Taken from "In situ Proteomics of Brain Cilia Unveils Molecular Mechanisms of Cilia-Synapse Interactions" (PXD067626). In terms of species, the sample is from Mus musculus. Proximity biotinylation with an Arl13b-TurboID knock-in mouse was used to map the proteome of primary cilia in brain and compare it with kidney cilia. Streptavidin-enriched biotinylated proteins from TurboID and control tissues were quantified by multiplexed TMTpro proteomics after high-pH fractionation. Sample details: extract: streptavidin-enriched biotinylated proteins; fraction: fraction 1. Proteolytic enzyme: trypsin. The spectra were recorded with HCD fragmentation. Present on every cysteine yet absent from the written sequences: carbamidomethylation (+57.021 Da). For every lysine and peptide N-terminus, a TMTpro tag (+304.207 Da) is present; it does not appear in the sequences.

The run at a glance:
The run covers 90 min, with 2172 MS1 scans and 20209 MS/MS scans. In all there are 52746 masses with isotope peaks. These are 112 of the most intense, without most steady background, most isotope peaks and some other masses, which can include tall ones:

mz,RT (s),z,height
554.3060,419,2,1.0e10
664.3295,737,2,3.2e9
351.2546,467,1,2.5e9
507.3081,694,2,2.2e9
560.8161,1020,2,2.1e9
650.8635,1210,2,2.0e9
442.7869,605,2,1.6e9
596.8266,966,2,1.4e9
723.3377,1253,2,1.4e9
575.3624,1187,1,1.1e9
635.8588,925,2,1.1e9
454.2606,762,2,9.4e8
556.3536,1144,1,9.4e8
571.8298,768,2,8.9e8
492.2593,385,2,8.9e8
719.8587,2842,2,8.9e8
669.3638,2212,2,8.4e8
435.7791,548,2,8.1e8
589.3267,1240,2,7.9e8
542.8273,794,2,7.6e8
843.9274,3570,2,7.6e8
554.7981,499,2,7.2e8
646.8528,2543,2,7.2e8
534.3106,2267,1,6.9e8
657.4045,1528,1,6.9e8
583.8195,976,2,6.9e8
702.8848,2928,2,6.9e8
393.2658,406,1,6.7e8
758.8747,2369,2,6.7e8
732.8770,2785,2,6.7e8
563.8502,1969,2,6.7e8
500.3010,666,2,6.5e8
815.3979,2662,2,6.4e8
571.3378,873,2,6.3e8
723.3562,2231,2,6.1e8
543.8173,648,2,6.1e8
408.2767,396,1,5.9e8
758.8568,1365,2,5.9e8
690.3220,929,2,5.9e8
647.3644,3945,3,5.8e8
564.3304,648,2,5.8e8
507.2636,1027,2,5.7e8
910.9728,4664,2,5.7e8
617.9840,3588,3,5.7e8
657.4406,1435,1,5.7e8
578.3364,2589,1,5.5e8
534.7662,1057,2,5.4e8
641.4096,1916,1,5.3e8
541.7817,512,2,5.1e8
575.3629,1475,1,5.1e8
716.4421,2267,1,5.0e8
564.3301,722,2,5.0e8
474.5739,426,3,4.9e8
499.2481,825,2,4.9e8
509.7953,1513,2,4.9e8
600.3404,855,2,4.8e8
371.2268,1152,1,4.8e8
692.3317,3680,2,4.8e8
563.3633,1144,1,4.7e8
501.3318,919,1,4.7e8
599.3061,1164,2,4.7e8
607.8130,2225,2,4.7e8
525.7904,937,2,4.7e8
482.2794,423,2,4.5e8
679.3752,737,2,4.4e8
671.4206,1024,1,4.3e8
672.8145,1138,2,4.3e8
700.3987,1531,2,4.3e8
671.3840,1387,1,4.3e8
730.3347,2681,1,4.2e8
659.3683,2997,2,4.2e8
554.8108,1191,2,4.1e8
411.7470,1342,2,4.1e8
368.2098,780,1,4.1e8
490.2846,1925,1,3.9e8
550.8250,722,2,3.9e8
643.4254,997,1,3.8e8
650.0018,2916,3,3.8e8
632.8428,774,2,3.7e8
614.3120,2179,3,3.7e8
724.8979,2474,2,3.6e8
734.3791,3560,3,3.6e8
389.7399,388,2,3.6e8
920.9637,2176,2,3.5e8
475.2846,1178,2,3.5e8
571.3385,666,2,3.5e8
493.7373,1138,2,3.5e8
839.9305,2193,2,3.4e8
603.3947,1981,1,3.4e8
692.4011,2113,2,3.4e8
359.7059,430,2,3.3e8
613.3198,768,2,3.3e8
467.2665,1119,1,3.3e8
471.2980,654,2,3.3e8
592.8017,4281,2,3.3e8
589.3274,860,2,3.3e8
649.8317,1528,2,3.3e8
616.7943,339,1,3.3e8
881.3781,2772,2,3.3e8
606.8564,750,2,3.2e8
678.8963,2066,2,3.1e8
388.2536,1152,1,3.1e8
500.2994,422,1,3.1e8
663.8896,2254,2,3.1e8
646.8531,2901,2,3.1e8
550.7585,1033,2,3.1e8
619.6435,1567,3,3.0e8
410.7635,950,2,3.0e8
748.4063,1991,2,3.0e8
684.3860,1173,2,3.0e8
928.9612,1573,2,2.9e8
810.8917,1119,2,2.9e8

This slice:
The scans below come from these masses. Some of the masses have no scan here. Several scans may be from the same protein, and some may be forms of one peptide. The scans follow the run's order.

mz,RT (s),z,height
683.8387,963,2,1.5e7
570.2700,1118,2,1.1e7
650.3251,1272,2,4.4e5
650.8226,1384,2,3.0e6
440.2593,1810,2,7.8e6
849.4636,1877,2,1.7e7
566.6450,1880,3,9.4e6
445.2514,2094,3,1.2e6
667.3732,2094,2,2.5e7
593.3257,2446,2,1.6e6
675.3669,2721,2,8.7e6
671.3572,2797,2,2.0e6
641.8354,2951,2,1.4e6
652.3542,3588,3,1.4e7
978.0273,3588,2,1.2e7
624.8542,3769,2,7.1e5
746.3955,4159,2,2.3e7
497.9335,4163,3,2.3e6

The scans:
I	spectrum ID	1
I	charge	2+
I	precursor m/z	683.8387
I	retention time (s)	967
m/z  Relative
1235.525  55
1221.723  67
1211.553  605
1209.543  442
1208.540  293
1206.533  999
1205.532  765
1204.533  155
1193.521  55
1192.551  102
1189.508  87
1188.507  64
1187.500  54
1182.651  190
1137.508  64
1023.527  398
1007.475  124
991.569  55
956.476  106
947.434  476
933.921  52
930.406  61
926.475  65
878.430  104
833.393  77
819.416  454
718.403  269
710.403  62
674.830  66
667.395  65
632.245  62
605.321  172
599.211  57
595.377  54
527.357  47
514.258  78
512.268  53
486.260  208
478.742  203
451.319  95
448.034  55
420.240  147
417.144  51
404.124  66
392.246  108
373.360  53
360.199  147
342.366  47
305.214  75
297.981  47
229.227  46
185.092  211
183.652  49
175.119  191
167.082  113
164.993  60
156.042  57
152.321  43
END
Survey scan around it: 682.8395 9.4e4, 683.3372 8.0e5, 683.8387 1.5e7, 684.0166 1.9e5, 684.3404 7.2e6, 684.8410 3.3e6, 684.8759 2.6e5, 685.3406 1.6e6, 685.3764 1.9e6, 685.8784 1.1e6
Annotation: y1 at 175.12; y3 at 360.20; y7 at 833.39; y8 at 947.43; b1 at 420.24; b3 at 605.32; b4 at 718.40; b5 at 878.43; b6 at 1007.48; b8 at 1192.55; y5-NH3 at 632.25; y8-NH3 at 930.41; a1 at 392.25; p-H2O(2+) at 674.83; int. CEN at 404.12; cleaved tag at 305.21
Interpretation: DNALCENAR
Est. probability: 0.99
Protein: Leucine-rich glioma-inactivated protein 1 (Lgi1, Q9JIA1)

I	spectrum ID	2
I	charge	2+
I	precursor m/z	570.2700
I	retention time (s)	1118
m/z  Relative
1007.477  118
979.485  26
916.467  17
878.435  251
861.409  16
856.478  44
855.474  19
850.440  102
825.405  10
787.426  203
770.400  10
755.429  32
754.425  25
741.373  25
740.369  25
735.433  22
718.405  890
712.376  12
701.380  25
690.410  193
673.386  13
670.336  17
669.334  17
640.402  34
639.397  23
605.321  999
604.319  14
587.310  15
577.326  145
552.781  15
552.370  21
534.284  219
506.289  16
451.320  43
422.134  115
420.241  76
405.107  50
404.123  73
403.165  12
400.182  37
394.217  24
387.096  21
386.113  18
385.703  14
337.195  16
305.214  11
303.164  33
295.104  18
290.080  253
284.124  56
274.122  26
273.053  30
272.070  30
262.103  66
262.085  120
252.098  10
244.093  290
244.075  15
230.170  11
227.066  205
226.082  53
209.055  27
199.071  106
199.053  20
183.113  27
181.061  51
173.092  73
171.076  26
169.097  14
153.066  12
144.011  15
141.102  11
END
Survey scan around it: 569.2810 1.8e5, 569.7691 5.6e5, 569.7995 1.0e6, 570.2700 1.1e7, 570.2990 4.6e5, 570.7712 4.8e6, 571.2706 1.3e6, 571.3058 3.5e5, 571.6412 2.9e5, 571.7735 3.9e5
Against scan 1, the neutral mass is about 227.14 Da lighter. Recurring here: that scan's b1, b3, b4, b5 and b6.
Annotation: y2 at 262.10; y3 at 422.13; b1 at 420.24; b2 at 534.28; b3 at 605.32; b4 at 718.41; b5 at 878.44; b6 at 1007.48; y2-H2O at 244.09; y3-H2O at 404.12; y3-NH3 at 405.11; b3-H2O at 587.31; b4-NH3 at 701.38; b5-NH3 at 861.41; a2 at 506.29; a3 at 577.33; a4 at 690.41; a5 at 850.44; a6 at 979.49; int. CE-CO at 262.09; int. CE-H2O at 272.07; int. LC at 274.12; int. CE at 290.08; int. LCE at 403.17; cleaved tag at 305.21
Interpretation: DNALCEN
Est. probability: 0.99
Protein: Leucine-rich glioma-inactivated protein 1 (Lgi1, Q9JIA1)

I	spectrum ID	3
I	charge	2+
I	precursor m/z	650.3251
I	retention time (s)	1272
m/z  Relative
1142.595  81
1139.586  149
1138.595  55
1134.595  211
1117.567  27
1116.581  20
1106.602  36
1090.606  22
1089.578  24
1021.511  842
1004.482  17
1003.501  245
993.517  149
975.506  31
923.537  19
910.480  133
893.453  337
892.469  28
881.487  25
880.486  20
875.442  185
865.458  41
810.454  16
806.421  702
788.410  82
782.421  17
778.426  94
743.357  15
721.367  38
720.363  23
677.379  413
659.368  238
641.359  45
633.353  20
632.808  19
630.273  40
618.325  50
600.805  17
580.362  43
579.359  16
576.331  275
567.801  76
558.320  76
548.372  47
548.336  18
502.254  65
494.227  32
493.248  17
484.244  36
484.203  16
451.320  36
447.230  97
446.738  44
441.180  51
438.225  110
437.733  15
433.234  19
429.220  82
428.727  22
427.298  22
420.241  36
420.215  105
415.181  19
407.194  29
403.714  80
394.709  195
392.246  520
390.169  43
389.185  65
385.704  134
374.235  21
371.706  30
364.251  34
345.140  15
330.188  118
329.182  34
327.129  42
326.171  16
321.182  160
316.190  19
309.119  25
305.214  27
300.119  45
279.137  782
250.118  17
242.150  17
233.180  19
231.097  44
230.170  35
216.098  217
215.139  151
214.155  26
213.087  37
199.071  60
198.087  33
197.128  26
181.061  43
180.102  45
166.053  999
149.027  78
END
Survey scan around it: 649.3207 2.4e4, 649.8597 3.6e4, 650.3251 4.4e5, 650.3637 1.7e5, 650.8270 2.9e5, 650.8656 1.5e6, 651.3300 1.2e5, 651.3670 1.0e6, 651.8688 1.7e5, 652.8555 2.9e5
Annotation: y1 at 166.05; y2 at 279.14; y3 at 407.19; y4 at 494.23; b1 at 392.25; b3 at 576.33; b4 at 677.38; b5 at 806.42; b6 at 893.45; b7 at 1021.51; b8 at 1134.60; y2-CH4SO at 215.14; y3-H2O at 389.19; y3-NH3 at 390.17; b3-H2O at 558.32; b4-H2O at 659.37; b5-H2O at 788.41; b6-H2O at 875.44; b7-H2O at 1003.50; b7-NH3 at 1004.48; b8-H2O at 1116.58; b8-NH3 at 1117.57; a1 at 364.25; a3 at 548.34; a5 at 778.43; a6 at 865.46; a7 at 993.52; a8 at 1106.60; p-CH4SO(2+) at 618.33; int. SQ-H2O at 198.09; int. TE-H2O at 213.09; int. QL-CO at 214.16; int. SQ at 216.10; int. TE at 231.10; int. QL at 242.15; int. ESQ-H2O at 327.13; int. SQL at 329.18; int. ESQ at 345.14; int. PSTE at 415.18; int. PSTESQ at 630.27; cleaved tag at 305.21
Interpretation: SPSTESQLM[Oxidation]
Est. probability: 0.99
Protein: Beta-adducin (Add2, Q9QYB8)

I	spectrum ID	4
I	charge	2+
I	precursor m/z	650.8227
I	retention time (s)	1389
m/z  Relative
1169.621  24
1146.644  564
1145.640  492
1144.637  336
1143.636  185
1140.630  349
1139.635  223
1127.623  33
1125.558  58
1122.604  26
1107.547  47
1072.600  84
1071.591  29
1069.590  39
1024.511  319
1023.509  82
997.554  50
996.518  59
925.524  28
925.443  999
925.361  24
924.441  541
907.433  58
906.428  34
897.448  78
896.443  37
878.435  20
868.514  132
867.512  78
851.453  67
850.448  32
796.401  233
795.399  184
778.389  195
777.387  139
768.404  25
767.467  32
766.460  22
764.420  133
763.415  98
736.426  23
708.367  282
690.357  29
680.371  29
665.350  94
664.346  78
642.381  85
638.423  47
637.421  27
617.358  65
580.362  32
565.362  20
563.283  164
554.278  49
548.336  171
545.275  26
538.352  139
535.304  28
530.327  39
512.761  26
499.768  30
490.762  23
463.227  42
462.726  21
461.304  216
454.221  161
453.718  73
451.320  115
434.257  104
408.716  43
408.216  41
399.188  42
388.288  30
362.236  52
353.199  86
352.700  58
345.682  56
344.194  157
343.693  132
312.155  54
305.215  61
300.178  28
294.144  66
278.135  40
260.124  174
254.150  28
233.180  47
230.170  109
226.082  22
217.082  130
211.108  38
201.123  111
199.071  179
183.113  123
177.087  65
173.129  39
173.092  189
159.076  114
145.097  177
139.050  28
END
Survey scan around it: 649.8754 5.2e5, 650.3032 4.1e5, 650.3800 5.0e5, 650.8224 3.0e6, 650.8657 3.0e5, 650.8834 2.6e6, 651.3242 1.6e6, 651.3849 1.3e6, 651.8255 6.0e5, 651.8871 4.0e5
Annotation: y2 at 177.09; y3 at 278.14; b1 at 362.24; b2 at 461.30; b3 at 548.34; b4 at 708.37; b5 at 795.40; b6 at 924.44; b7 at 1023.51; y2-H2O at 159.08; y3-H2O at 260.12; b3-H2O at 530.33; b4-H2O at 690.36; b5-H2O at 777.39; b6-H2O at 906.43; a4 at 680.37; a6 at 896.44; cleaved tag at 305.22
Interpretation: GVSCSEVTAS
Est. probability: 0.99
Protein: Beta-adducin (Add2, Q9QYB8)

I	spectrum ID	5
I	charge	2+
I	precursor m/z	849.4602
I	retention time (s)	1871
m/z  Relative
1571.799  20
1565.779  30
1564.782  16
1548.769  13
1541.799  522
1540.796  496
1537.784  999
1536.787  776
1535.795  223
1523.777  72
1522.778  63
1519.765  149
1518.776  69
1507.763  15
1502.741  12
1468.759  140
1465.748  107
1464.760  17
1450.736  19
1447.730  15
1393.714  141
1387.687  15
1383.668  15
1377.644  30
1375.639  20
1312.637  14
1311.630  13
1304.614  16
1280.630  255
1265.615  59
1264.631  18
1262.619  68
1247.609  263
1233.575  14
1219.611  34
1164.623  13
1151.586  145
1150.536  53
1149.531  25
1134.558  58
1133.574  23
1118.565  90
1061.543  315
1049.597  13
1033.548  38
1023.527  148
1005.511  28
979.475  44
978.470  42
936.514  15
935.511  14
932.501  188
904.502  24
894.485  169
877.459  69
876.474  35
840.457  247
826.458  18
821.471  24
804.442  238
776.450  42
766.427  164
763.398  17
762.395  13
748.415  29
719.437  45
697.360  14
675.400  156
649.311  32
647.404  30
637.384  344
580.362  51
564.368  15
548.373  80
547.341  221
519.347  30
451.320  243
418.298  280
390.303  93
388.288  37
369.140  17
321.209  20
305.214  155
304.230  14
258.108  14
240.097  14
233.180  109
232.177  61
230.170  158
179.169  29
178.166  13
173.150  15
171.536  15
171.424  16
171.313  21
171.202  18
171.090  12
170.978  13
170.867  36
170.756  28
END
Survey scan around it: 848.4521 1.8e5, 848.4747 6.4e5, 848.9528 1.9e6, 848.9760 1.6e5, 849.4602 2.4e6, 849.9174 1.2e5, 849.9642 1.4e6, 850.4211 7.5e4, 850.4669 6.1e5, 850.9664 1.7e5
Annotation: y1 at 451.32; y2 at 580.36; y3 at 637.38; y4 at 766.43; y5 at 894.49; y6 at 1023.53; y7 at 1151.59; y8 at 1280.63; b1 at 418.30; b2 at 547.34; b3 at 675.40; b4 at 804.44; b5 at 932.50; b6 at 1061.54; b7 at 1118.57; b8 at 1247.61; y4-H2O at 748.42; y5-H2O at 876.47; y5-NH3 at 877.46; y6-H2O at 1005.51; y7-H2O at 1133.57; y7-NH3 at 1134.56; y8-H2O at 1262.62; a1 at 390.30; a2 at 519.35; a3 at 647.40; a4 at 776.45; a5 at 904.50; a6 at 1033.55; a8 at 1219.61; p-H2O(2+) at 840.46; int. EQ-H2O at 240.10; int. EQ at 258.11; cleaved tag at 305.21
Interpretation: LEQEQEGEK
Est. probability: 0.99
Protein: Beta-adducin (Add2, Q9QYB8)

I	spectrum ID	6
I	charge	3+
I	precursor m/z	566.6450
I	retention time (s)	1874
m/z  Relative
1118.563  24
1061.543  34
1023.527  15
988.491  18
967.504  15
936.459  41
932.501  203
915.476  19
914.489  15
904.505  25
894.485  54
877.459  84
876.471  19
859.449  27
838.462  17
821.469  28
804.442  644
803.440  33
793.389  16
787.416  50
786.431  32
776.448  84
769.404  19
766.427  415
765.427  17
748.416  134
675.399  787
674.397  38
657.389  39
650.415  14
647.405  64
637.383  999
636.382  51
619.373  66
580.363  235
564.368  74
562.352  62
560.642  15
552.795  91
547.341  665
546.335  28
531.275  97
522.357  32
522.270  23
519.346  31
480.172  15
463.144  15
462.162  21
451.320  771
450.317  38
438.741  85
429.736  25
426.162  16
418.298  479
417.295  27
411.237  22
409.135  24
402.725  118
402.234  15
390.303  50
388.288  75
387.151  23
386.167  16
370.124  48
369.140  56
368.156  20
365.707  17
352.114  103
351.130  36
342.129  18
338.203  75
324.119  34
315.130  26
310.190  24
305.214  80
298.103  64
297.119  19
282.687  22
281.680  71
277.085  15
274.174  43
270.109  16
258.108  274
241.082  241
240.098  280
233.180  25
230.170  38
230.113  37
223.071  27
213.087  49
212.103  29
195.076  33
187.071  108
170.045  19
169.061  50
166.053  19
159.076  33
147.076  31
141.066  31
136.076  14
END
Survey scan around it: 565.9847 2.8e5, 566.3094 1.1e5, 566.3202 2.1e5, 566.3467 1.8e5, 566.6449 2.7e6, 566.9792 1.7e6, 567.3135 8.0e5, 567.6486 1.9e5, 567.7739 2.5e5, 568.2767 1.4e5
The same neutral mass as scan 5, in a different charge state and at about the same time. Recurring here: that scan's b6, b7, y1, y2, y3, y4, y5 and y6.
Annotation: y1 at 451.32; y2 at 580.36; y3 at 637.38; y4 at 766.43; y5 at 894.49; y6 at 1023.53; b1 at 418.30; b2 at 547.34; b3 at 675.40; b4 at 804.44; b5 at 932.50; b6 at 1061.54; b7 at 1118.56; y2-H2O at 562.35; y2-H2O(2+) at 281.68; y3-H2O at 619.37; y3-H2O(2+) at 310.19; y4-H2O at 748.42; y5-H2O at 876.47; y5-NH3 at 877.46; y5-H2O(2+) at 438.74; b3-H2O at 657.39; b4-H2O at 786.43; b4-NH3 at 787.42; b5-H2O at 914.49; b5-NH3 at 915.48; a1 at 390.30; a2 at 519.35; a3 at 647.41; a4 at 776.45; a5 at 904.51; p-H2O(3+) at 560.64; int. EG-CO at 159.08; int. EG-H2O at 169.06; int. EG at 187.07; int. EQ-CO at 230.11; int. EQ-H2O at 240.10; int. EQ at 258.11; int. QEG-H2O at 297.12; int. QEG at 315.13; int. QEQ-H2O at 368.16; int. EQE-H2O at 369.14; int. QEQ at 386.17; int. EQE at 387.15; cleaved tag at 305.21
Interpretation: LEQEQEGEK
Est. probability: 0.99
Protein: Beta-adducin (Add2, Q9QYB8)

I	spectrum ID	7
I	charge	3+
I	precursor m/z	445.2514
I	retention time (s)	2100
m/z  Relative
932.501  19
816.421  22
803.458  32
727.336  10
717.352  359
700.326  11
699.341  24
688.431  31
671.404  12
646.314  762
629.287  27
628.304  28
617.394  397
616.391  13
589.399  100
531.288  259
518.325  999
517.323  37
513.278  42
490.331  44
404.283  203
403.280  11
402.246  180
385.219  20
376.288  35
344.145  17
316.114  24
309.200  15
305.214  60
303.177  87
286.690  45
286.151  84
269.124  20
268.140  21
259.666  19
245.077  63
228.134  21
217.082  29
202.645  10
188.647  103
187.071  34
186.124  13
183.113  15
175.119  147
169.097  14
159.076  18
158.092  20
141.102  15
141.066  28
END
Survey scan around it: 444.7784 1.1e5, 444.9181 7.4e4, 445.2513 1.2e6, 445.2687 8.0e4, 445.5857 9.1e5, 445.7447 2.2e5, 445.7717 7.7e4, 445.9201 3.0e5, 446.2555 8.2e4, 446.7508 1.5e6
Annotation: y1 at 175.12; y2 at 303.18; y3 at 402.25; y4 at 531.29; y5 at 646.31; y6 at 717.35; y7 at 816.42; b1 at 404.28; b2 at 518.33; b3 at 617.39; b4 at 688.43; b5 at 803.46; b6 at 932.50; y1-NH3 at 158.09; y2-NH3 at 286.15; y3-NH3 at 385.22; y4-H2O at 513.28; y5-H2O at 628.30; y5-NH3 at 629.29; y6-H2O at 699.34; y6-NH3 at 700.33; b4-NH3 at 671.40; a1 at 376.29; a2 at 490.33; a3 at 589.40; int. AD-CO at 159.08; int. AD at 187.07; int. DE-CO at 217.08; int. VQ at 228.13; int. DE at 245.08; int. ADE at 316.11; int. DEV at 344.15; cleaved tag at 305.21
Interpretation: VNVADEVQR
Est. probability: 0.99
Protein: Beta-adducin (Add2, Q9QYB8)

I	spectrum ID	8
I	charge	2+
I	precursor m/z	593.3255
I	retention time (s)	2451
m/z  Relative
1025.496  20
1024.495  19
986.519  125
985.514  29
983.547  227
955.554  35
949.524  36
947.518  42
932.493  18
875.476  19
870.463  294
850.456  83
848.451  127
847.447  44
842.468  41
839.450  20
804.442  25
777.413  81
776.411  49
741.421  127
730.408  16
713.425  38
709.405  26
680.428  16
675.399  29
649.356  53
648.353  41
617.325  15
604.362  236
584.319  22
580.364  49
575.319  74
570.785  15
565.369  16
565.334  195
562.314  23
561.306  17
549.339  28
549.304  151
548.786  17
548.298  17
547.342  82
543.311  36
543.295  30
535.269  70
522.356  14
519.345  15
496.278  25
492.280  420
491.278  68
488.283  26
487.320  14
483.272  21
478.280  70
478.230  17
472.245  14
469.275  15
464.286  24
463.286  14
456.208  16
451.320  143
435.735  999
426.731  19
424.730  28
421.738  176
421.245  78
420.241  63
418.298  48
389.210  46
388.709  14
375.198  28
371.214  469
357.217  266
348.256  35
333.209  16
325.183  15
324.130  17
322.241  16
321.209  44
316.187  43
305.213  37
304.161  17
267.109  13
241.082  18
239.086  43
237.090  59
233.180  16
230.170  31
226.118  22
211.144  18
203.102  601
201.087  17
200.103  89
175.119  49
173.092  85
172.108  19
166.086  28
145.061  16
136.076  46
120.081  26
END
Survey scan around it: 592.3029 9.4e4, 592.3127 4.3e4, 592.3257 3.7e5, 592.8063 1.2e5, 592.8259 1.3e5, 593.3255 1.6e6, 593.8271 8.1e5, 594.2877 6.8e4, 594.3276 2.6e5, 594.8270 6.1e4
Annotation: y2 at 203.10; y3 at 316.19; b1 at 418.30; b2 at 547.34; b3 at 604.36; b4 at 741.42; b4(2+) at 371.21; b5 at 870.46; b5(2+) at 435.74; b6 at 983.55; b6(2+) at 492.28; b5-H2O(2+) at 426.73; b6-H2O(2+) at 483.27; a2 at 519.35; a4 at 713.43; a5 at 842.47; a6 at 955.55; p-H2O(2+) at 584.32; int. LP at 211.14; int. HE at 267.11; int. EGH at 324.13; cleaved tag at 305.21
Interpretation: LEGHELPS
Est. probability: 0.95
Protein: EH domain-containing protein 3 (Ehd3, Q9QXY6)

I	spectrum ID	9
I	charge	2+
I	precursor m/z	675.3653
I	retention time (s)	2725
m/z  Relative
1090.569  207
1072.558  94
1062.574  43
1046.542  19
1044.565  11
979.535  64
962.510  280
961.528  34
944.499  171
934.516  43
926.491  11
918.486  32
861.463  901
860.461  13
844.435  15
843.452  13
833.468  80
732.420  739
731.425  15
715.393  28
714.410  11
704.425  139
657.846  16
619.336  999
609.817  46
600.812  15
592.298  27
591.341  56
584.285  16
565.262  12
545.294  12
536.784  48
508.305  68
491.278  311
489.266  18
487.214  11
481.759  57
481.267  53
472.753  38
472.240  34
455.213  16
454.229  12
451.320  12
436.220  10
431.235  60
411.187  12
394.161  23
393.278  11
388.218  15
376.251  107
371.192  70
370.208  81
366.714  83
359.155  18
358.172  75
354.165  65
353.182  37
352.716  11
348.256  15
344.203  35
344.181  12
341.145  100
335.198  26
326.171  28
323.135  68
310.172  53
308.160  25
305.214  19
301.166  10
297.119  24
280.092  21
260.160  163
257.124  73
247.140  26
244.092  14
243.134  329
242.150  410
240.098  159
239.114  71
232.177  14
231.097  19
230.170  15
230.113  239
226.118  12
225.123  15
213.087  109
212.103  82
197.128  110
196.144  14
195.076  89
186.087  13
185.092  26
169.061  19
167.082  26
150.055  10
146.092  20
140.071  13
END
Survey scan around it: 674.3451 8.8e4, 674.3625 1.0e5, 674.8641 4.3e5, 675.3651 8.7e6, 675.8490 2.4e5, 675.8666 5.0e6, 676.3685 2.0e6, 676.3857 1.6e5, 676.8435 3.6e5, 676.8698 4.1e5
Annotation: y2 at 260.16; y3 at 388.22; y4 at 489.27; b1 at 376.25; b2 at 491.28; b3 at 619.34; b4 at 732.42; b5 at 861.46; b6 at 962.51; b7 at 1090.57; y2-H2O at 242.15; y2-NH3 at 243.13; y3-H2O at 370.21; y3-NH3 at 371.19; y4-NH3 at 472.24; b4-H2O at 714.41; b4-NH3 at 715.39; b5-H2O at 843.45; b5-NH3 at 844.44; b6-H2O at 944.50; b7-H2O at 1072.56; a1 at 348.26; a3 at 591.34; a4 at 704.43; a5 at 833.47; a6 at 934.52; a7 at 1062.57; int. TQ-H2O at 212.10; int. ET-H2O at 213.09; int. TQ at 230.11; int. ET at 231.10; int. DQ at 244.09; int. QQ at 257.12; int. IET-H2O at 326.17; int. ETQ-H2O at 341.15; int. IET at 344.18; int. TQQ at 358.17; int. ETQ at 359.16; int. ETQQ at 487.21; cleaved tag at 305.21
Interpretation: ADQIETQQL
Est. probability: 0.99
Protein: EH domain-containing protein 3 (Ehd3, Q9QXY6) (or a close relative)

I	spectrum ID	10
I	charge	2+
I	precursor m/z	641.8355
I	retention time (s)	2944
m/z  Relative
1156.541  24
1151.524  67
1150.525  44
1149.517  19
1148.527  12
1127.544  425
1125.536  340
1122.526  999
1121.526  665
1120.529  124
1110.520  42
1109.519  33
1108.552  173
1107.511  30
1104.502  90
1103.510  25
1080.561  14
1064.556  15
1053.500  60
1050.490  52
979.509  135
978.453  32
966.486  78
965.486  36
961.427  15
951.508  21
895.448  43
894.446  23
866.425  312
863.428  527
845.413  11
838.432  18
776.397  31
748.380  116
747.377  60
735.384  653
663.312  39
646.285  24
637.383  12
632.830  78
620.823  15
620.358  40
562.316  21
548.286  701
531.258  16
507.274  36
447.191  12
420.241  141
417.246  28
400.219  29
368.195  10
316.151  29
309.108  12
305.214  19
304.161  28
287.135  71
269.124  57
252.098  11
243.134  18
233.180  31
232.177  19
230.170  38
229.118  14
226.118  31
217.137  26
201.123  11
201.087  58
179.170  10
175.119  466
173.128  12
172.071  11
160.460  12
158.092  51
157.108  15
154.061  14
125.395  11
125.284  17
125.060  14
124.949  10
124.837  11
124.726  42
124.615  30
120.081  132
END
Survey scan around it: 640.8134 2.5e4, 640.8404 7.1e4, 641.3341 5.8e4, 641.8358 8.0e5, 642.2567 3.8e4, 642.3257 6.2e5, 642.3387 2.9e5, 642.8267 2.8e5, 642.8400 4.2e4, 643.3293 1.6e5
Annotation: y1 at 175.12; y2 at 304.16; y3 at 417.25; y4 at 548.29; y5 at 663.31; y6 at 776.40; y7 at 863.43; b1 at 420.24; b2 at 507.27; b3 at 620.36; b4 at 735.38; b5 at 866.43; b6 at 979.51; b7 at 1108.55; y1-H2O at 157.11; y1-NH3 at 158.09; y2-NH3 at 287.14; y3-NH3 at 400.22; y4-NH3 at 531.26; y5-NH3 at 646.29; y7-H2O at 845.41; a5 at 838.43; a6 at 951.51; a7 at 1080.56; p-H2O(2+) at 632.83; int. SL-CO at 173.13; int. SL at 201.12; int. LD at 229.12; int. IE at 243.13; int. SLD at 316.15; int. SLDM at 447.19; cleaved tag at 305.21
Interpretation: DSLDMIER
Est. probability: 0.99
Protein: Choline O-acetyltransferase (Chat, Q8BQV2)

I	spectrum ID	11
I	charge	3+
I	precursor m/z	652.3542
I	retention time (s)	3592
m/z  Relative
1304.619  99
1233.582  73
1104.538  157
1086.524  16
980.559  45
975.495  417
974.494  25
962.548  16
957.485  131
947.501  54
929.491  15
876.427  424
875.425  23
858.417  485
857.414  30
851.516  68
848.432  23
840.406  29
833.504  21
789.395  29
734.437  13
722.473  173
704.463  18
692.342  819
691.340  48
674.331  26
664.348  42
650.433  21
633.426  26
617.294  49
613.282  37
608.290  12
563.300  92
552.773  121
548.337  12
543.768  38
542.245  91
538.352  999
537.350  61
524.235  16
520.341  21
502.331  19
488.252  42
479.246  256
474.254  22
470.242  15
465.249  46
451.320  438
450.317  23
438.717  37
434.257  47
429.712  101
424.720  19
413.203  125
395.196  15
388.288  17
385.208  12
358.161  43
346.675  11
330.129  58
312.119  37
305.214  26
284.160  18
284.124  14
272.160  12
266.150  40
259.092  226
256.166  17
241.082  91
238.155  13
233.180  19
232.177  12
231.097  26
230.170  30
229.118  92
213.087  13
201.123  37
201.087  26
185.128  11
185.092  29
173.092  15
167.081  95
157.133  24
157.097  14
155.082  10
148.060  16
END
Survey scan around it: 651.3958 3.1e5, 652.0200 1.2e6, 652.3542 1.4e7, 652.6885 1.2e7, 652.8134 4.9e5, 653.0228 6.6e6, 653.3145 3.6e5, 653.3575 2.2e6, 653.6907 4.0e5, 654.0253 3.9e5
Annotation: y1 at 451.32; y2 at 538.35; y4 at 722.47; y5 at 851.52; y6 at 980.56; b1 at 434.26; b2 at 563.30; b3 at 692.34; b4 at 789.40; b5 at 876.43; b6 at 975.50; b7 at 1104.54; b8 at 1233.58; b9 at 1304.62; y2-H2O at 520.34; y3-H2O at 633.43; y4-H2O at 704.46; y5-H2O at 833.50; y6-H2O at 962.55; b3-H2O at 674.33; b5-H2O at 858.42; b6-H2O at 957.49; b7-H2O at 1086.52; a3 at 664.35; a5 at 848.43; a6 at 947.50; int. PS-CO at 157.10; int. AL-CO at 157.13; int. PS-H2O at 167.08; int. EA-CO at 173.09; int. PS at 185.09; int. AL at 185.13; int. EA at 201.09; int. LS at 201.12; int. VE at 229.12; int. EE-CO at 231.10; int. EE-H2O at 241.08; int. EE at 259.09; int. PSV-H2O at 266.15; int. ALS at 272.16; int. PSV at 284.16; int. EEA-H2O at 312.12; int. EEA at 330.13; int. VEE at 358.16; int. EPSV at 413.20; int. PSVEE at 542.25; int. PSVEEA at 613.28; cleaved tag at 305.21
Interpretation: EEEPSVEEALSK
Est. probability: 0.99
Protein: Beta-adducin (Add2, Q9QYB8)

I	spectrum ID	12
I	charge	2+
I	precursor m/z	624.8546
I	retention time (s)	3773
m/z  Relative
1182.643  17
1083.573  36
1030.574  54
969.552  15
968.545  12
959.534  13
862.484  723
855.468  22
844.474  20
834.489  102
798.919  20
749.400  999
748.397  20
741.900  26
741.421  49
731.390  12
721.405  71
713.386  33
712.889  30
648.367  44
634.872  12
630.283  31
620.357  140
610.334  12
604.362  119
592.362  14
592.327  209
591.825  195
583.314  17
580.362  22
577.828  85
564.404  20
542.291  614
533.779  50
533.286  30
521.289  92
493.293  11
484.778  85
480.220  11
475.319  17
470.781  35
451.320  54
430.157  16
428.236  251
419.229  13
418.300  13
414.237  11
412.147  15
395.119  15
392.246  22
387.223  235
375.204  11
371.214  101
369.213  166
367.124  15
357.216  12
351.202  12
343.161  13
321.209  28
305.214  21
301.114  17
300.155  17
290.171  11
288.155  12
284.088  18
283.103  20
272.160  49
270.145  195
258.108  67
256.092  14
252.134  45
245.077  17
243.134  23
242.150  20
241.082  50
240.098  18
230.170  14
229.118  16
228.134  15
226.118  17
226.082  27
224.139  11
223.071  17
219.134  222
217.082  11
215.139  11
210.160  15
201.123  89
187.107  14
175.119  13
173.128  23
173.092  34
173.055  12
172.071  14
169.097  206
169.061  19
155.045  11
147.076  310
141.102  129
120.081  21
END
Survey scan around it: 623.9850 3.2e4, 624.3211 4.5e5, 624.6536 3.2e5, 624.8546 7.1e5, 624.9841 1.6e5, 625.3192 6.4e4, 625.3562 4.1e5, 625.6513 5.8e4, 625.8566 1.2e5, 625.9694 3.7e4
Annotation: y2 at 219.13; y3 at 290.17; y4 at 387.22; b1 at 392.25; b2 at 521.29; b3 at 620.36; b4 at 749.40; b5 at 862.48; b6 at 959.53; b7 at 1030.57; y2-H2O at 201.12; y3-H2O at 272.16; y4-H2O at 369.21; b4-H2O at 731.39; b5-H2O at 844.47; a2 at 493.29; a3 at 592.36; a4 at 721.41; a5 at 834.49; int. PA-CO at 141.10; int. PA at 169.10; int. AT at 173.09; int. EI-CO at 215.14; int. EV at 229.12; int. EI at 243.13; int. PAT-H2O at 252.13; int. PAT at 270.15; cleaved tag at 305.21
Interpretation: SEVEIPATV
Est. probability: 0.99
Protein: Beta-adducin (Add2, Q9QYB8)

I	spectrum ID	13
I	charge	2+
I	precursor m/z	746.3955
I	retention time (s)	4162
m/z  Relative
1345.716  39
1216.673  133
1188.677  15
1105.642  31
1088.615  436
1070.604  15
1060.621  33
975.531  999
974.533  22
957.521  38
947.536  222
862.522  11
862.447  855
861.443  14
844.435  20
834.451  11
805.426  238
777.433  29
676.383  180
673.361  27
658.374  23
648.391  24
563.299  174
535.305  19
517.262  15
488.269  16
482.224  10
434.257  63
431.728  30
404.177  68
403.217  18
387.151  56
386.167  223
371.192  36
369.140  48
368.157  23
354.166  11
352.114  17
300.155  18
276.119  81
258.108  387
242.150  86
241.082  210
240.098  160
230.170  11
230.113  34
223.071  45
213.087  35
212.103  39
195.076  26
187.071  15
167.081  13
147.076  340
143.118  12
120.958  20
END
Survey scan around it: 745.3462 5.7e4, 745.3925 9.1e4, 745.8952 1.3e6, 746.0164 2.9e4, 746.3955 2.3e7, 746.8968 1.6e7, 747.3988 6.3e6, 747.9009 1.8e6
Annotation: y1 at 147.08; y2 at 276.12; y3 at 404.18; y4 at 517.26; b1 at 434.26; b2 at 563.30; b3 at 676.38; b4 at 805.43; b5 at 862.45; b6 at 975.53; b7 at 1088.62; b8 at 1216.67; b9 at 1345.72; y2-H2O at 258.11; y3-H2O at 386.17; y3-NH3 at 387.15; b3-H2O at 658.37; b5-H2O at 844.44; b6-H2O at 957.52; b7-H2O at 1070.60; a2 at 535.31; a3 at 648.39; a4 at 777.43; a5 at 834.45; a6 at 947.54; a7 at 1060.62; a8 at 1188.68; int. EG at 187.07; int. IQ at 242.15; int. LEG at 300.16; int. IQE at 371.19
Interpretation: EELEGLIQEQ
Est. probability: 0.99
Protein: Beta-adducin (Add2, Q9QYB8)

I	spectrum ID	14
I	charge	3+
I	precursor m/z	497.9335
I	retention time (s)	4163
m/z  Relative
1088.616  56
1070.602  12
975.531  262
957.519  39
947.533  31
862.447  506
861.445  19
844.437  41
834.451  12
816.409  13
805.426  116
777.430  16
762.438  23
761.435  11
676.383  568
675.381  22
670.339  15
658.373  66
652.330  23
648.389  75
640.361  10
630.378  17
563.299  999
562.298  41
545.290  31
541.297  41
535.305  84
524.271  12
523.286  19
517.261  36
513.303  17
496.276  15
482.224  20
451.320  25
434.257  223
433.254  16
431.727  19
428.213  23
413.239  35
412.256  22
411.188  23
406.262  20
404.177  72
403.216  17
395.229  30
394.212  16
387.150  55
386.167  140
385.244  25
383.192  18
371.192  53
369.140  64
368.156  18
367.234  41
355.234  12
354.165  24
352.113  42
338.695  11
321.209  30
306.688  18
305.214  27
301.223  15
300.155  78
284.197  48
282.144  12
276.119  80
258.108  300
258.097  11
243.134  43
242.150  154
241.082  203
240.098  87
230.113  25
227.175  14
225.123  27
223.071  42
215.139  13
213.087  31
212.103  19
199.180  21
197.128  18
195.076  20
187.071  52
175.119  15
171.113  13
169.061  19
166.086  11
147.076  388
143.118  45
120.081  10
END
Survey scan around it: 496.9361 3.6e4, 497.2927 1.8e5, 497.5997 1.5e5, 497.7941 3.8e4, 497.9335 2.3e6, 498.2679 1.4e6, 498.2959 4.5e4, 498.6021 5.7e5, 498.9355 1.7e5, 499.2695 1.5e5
The same neutral mass as scan 13, at another charge and at about the same time. The peaks in common include that scan's b4, b5, b6, b7, y1, y2, y3 and y4.
Annotation: y1 at 147.08; y2 at 276.12; y3 at 404.18; y4 at 517.26; y7 at 816.41; b1 at 434.26; b2 at 563.30; b3 at 676.38; b4 at 805.43; b5 at 862.45; b6 at 975.53; b7 at 1088.62; y2-H2O at 258.11; y3-H2O at 386.17; y3-NH3 at 387.15; y6-NH3 at 670.34; b2-H2O at 545.29; b3-H2O at 658.37; b5-H2O at 844.44; b6-H2O at 957.52; b7-H2O at 1070.60; a1 at 406.26; a2 at 535.31; a3 at 648.39; a4 at 777.43; a5 at 834.45; a6 at 947.53; int. GL-CO at 143.12; int. EG-H2O at 169.06; int. GL at 171.11; int. EG at 187.07; int. LI-CO at 199.18; int. EL-CO at 215.14; int. EL-H2O at 225.12; int. LI at 227.18; int. IQ at 242.15; int. EL at 243.13; int. LEG-H2O at 282.14; int. GLI at 284.20; int. LEG at 300.16; int. LIQ at 355.23; int. IQE at 371.19; int. GLIQ at 412.26; int. LEGL at 413.24; cleaved tag at 305.21
Interpretation: EELEGLIQEQ
Est. probability: 0.99
Protein: Beta-adducin (Add2, Q9QYB8)

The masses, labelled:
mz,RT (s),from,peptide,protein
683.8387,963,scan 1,DNALCENAR,Lgi1
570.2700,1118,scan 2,DNALCEN,Lgi1
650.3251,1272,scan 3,SPSTESQLM[Oxidation],Add2
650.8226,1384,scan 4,GVSCSEVTAS,Add2
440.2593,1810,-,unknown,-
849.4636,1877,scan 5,LEQEQEGEK,Add2
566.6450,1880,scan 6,LEQEQEGEK,Add2
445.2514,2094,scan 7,VNVADEVQR,Add2
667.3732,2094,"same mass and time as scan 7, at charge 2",VNVADEVQR,Add2
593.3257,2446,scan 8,LEGHELPS,Ehd3
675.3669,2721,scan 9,ADQIETQQL,Ehd3 (or a close relative)
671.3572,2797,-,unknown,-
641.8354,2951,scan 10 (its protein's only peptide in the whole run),DSLDMIER,Chat (rests on one peptide)
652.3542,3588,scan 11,EEEPSVEEALSK,Add2
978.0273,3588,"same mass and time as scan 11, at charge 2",EEEPSVEEALSK,Add2
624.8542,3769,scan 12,SEVEIPATV,Add2
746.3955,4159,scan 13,EELEGLIQEQ,Add2
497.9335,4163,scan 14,EELEGLIQEQ,Add2

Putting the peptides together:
- Scans 1 and 2: 2 peptides of Leucine-rich glioma-inactivated protein 1 (Lgi1, Q9JIA1). These scans cover residues 51-59 of its 557 residues.
- Scans 3, 4, 5, 6, 7, 11, 12, 13 and 14: 7 peptides of Beta-adducin (Add2, Q9QYB8). These scans cover residues 65-74, 174-183, 396-404, 443-451, 530-538, 577-585 and 652-663 of its 725 residues.
- Scans 8 and 9: 2 peptides of EH domain-containing protein 3 (Ehd3, Q9QXY6). These scans cover residues 221-229 and 512-519 of its 535 residues. 1 of the peptides could also come from a close relative.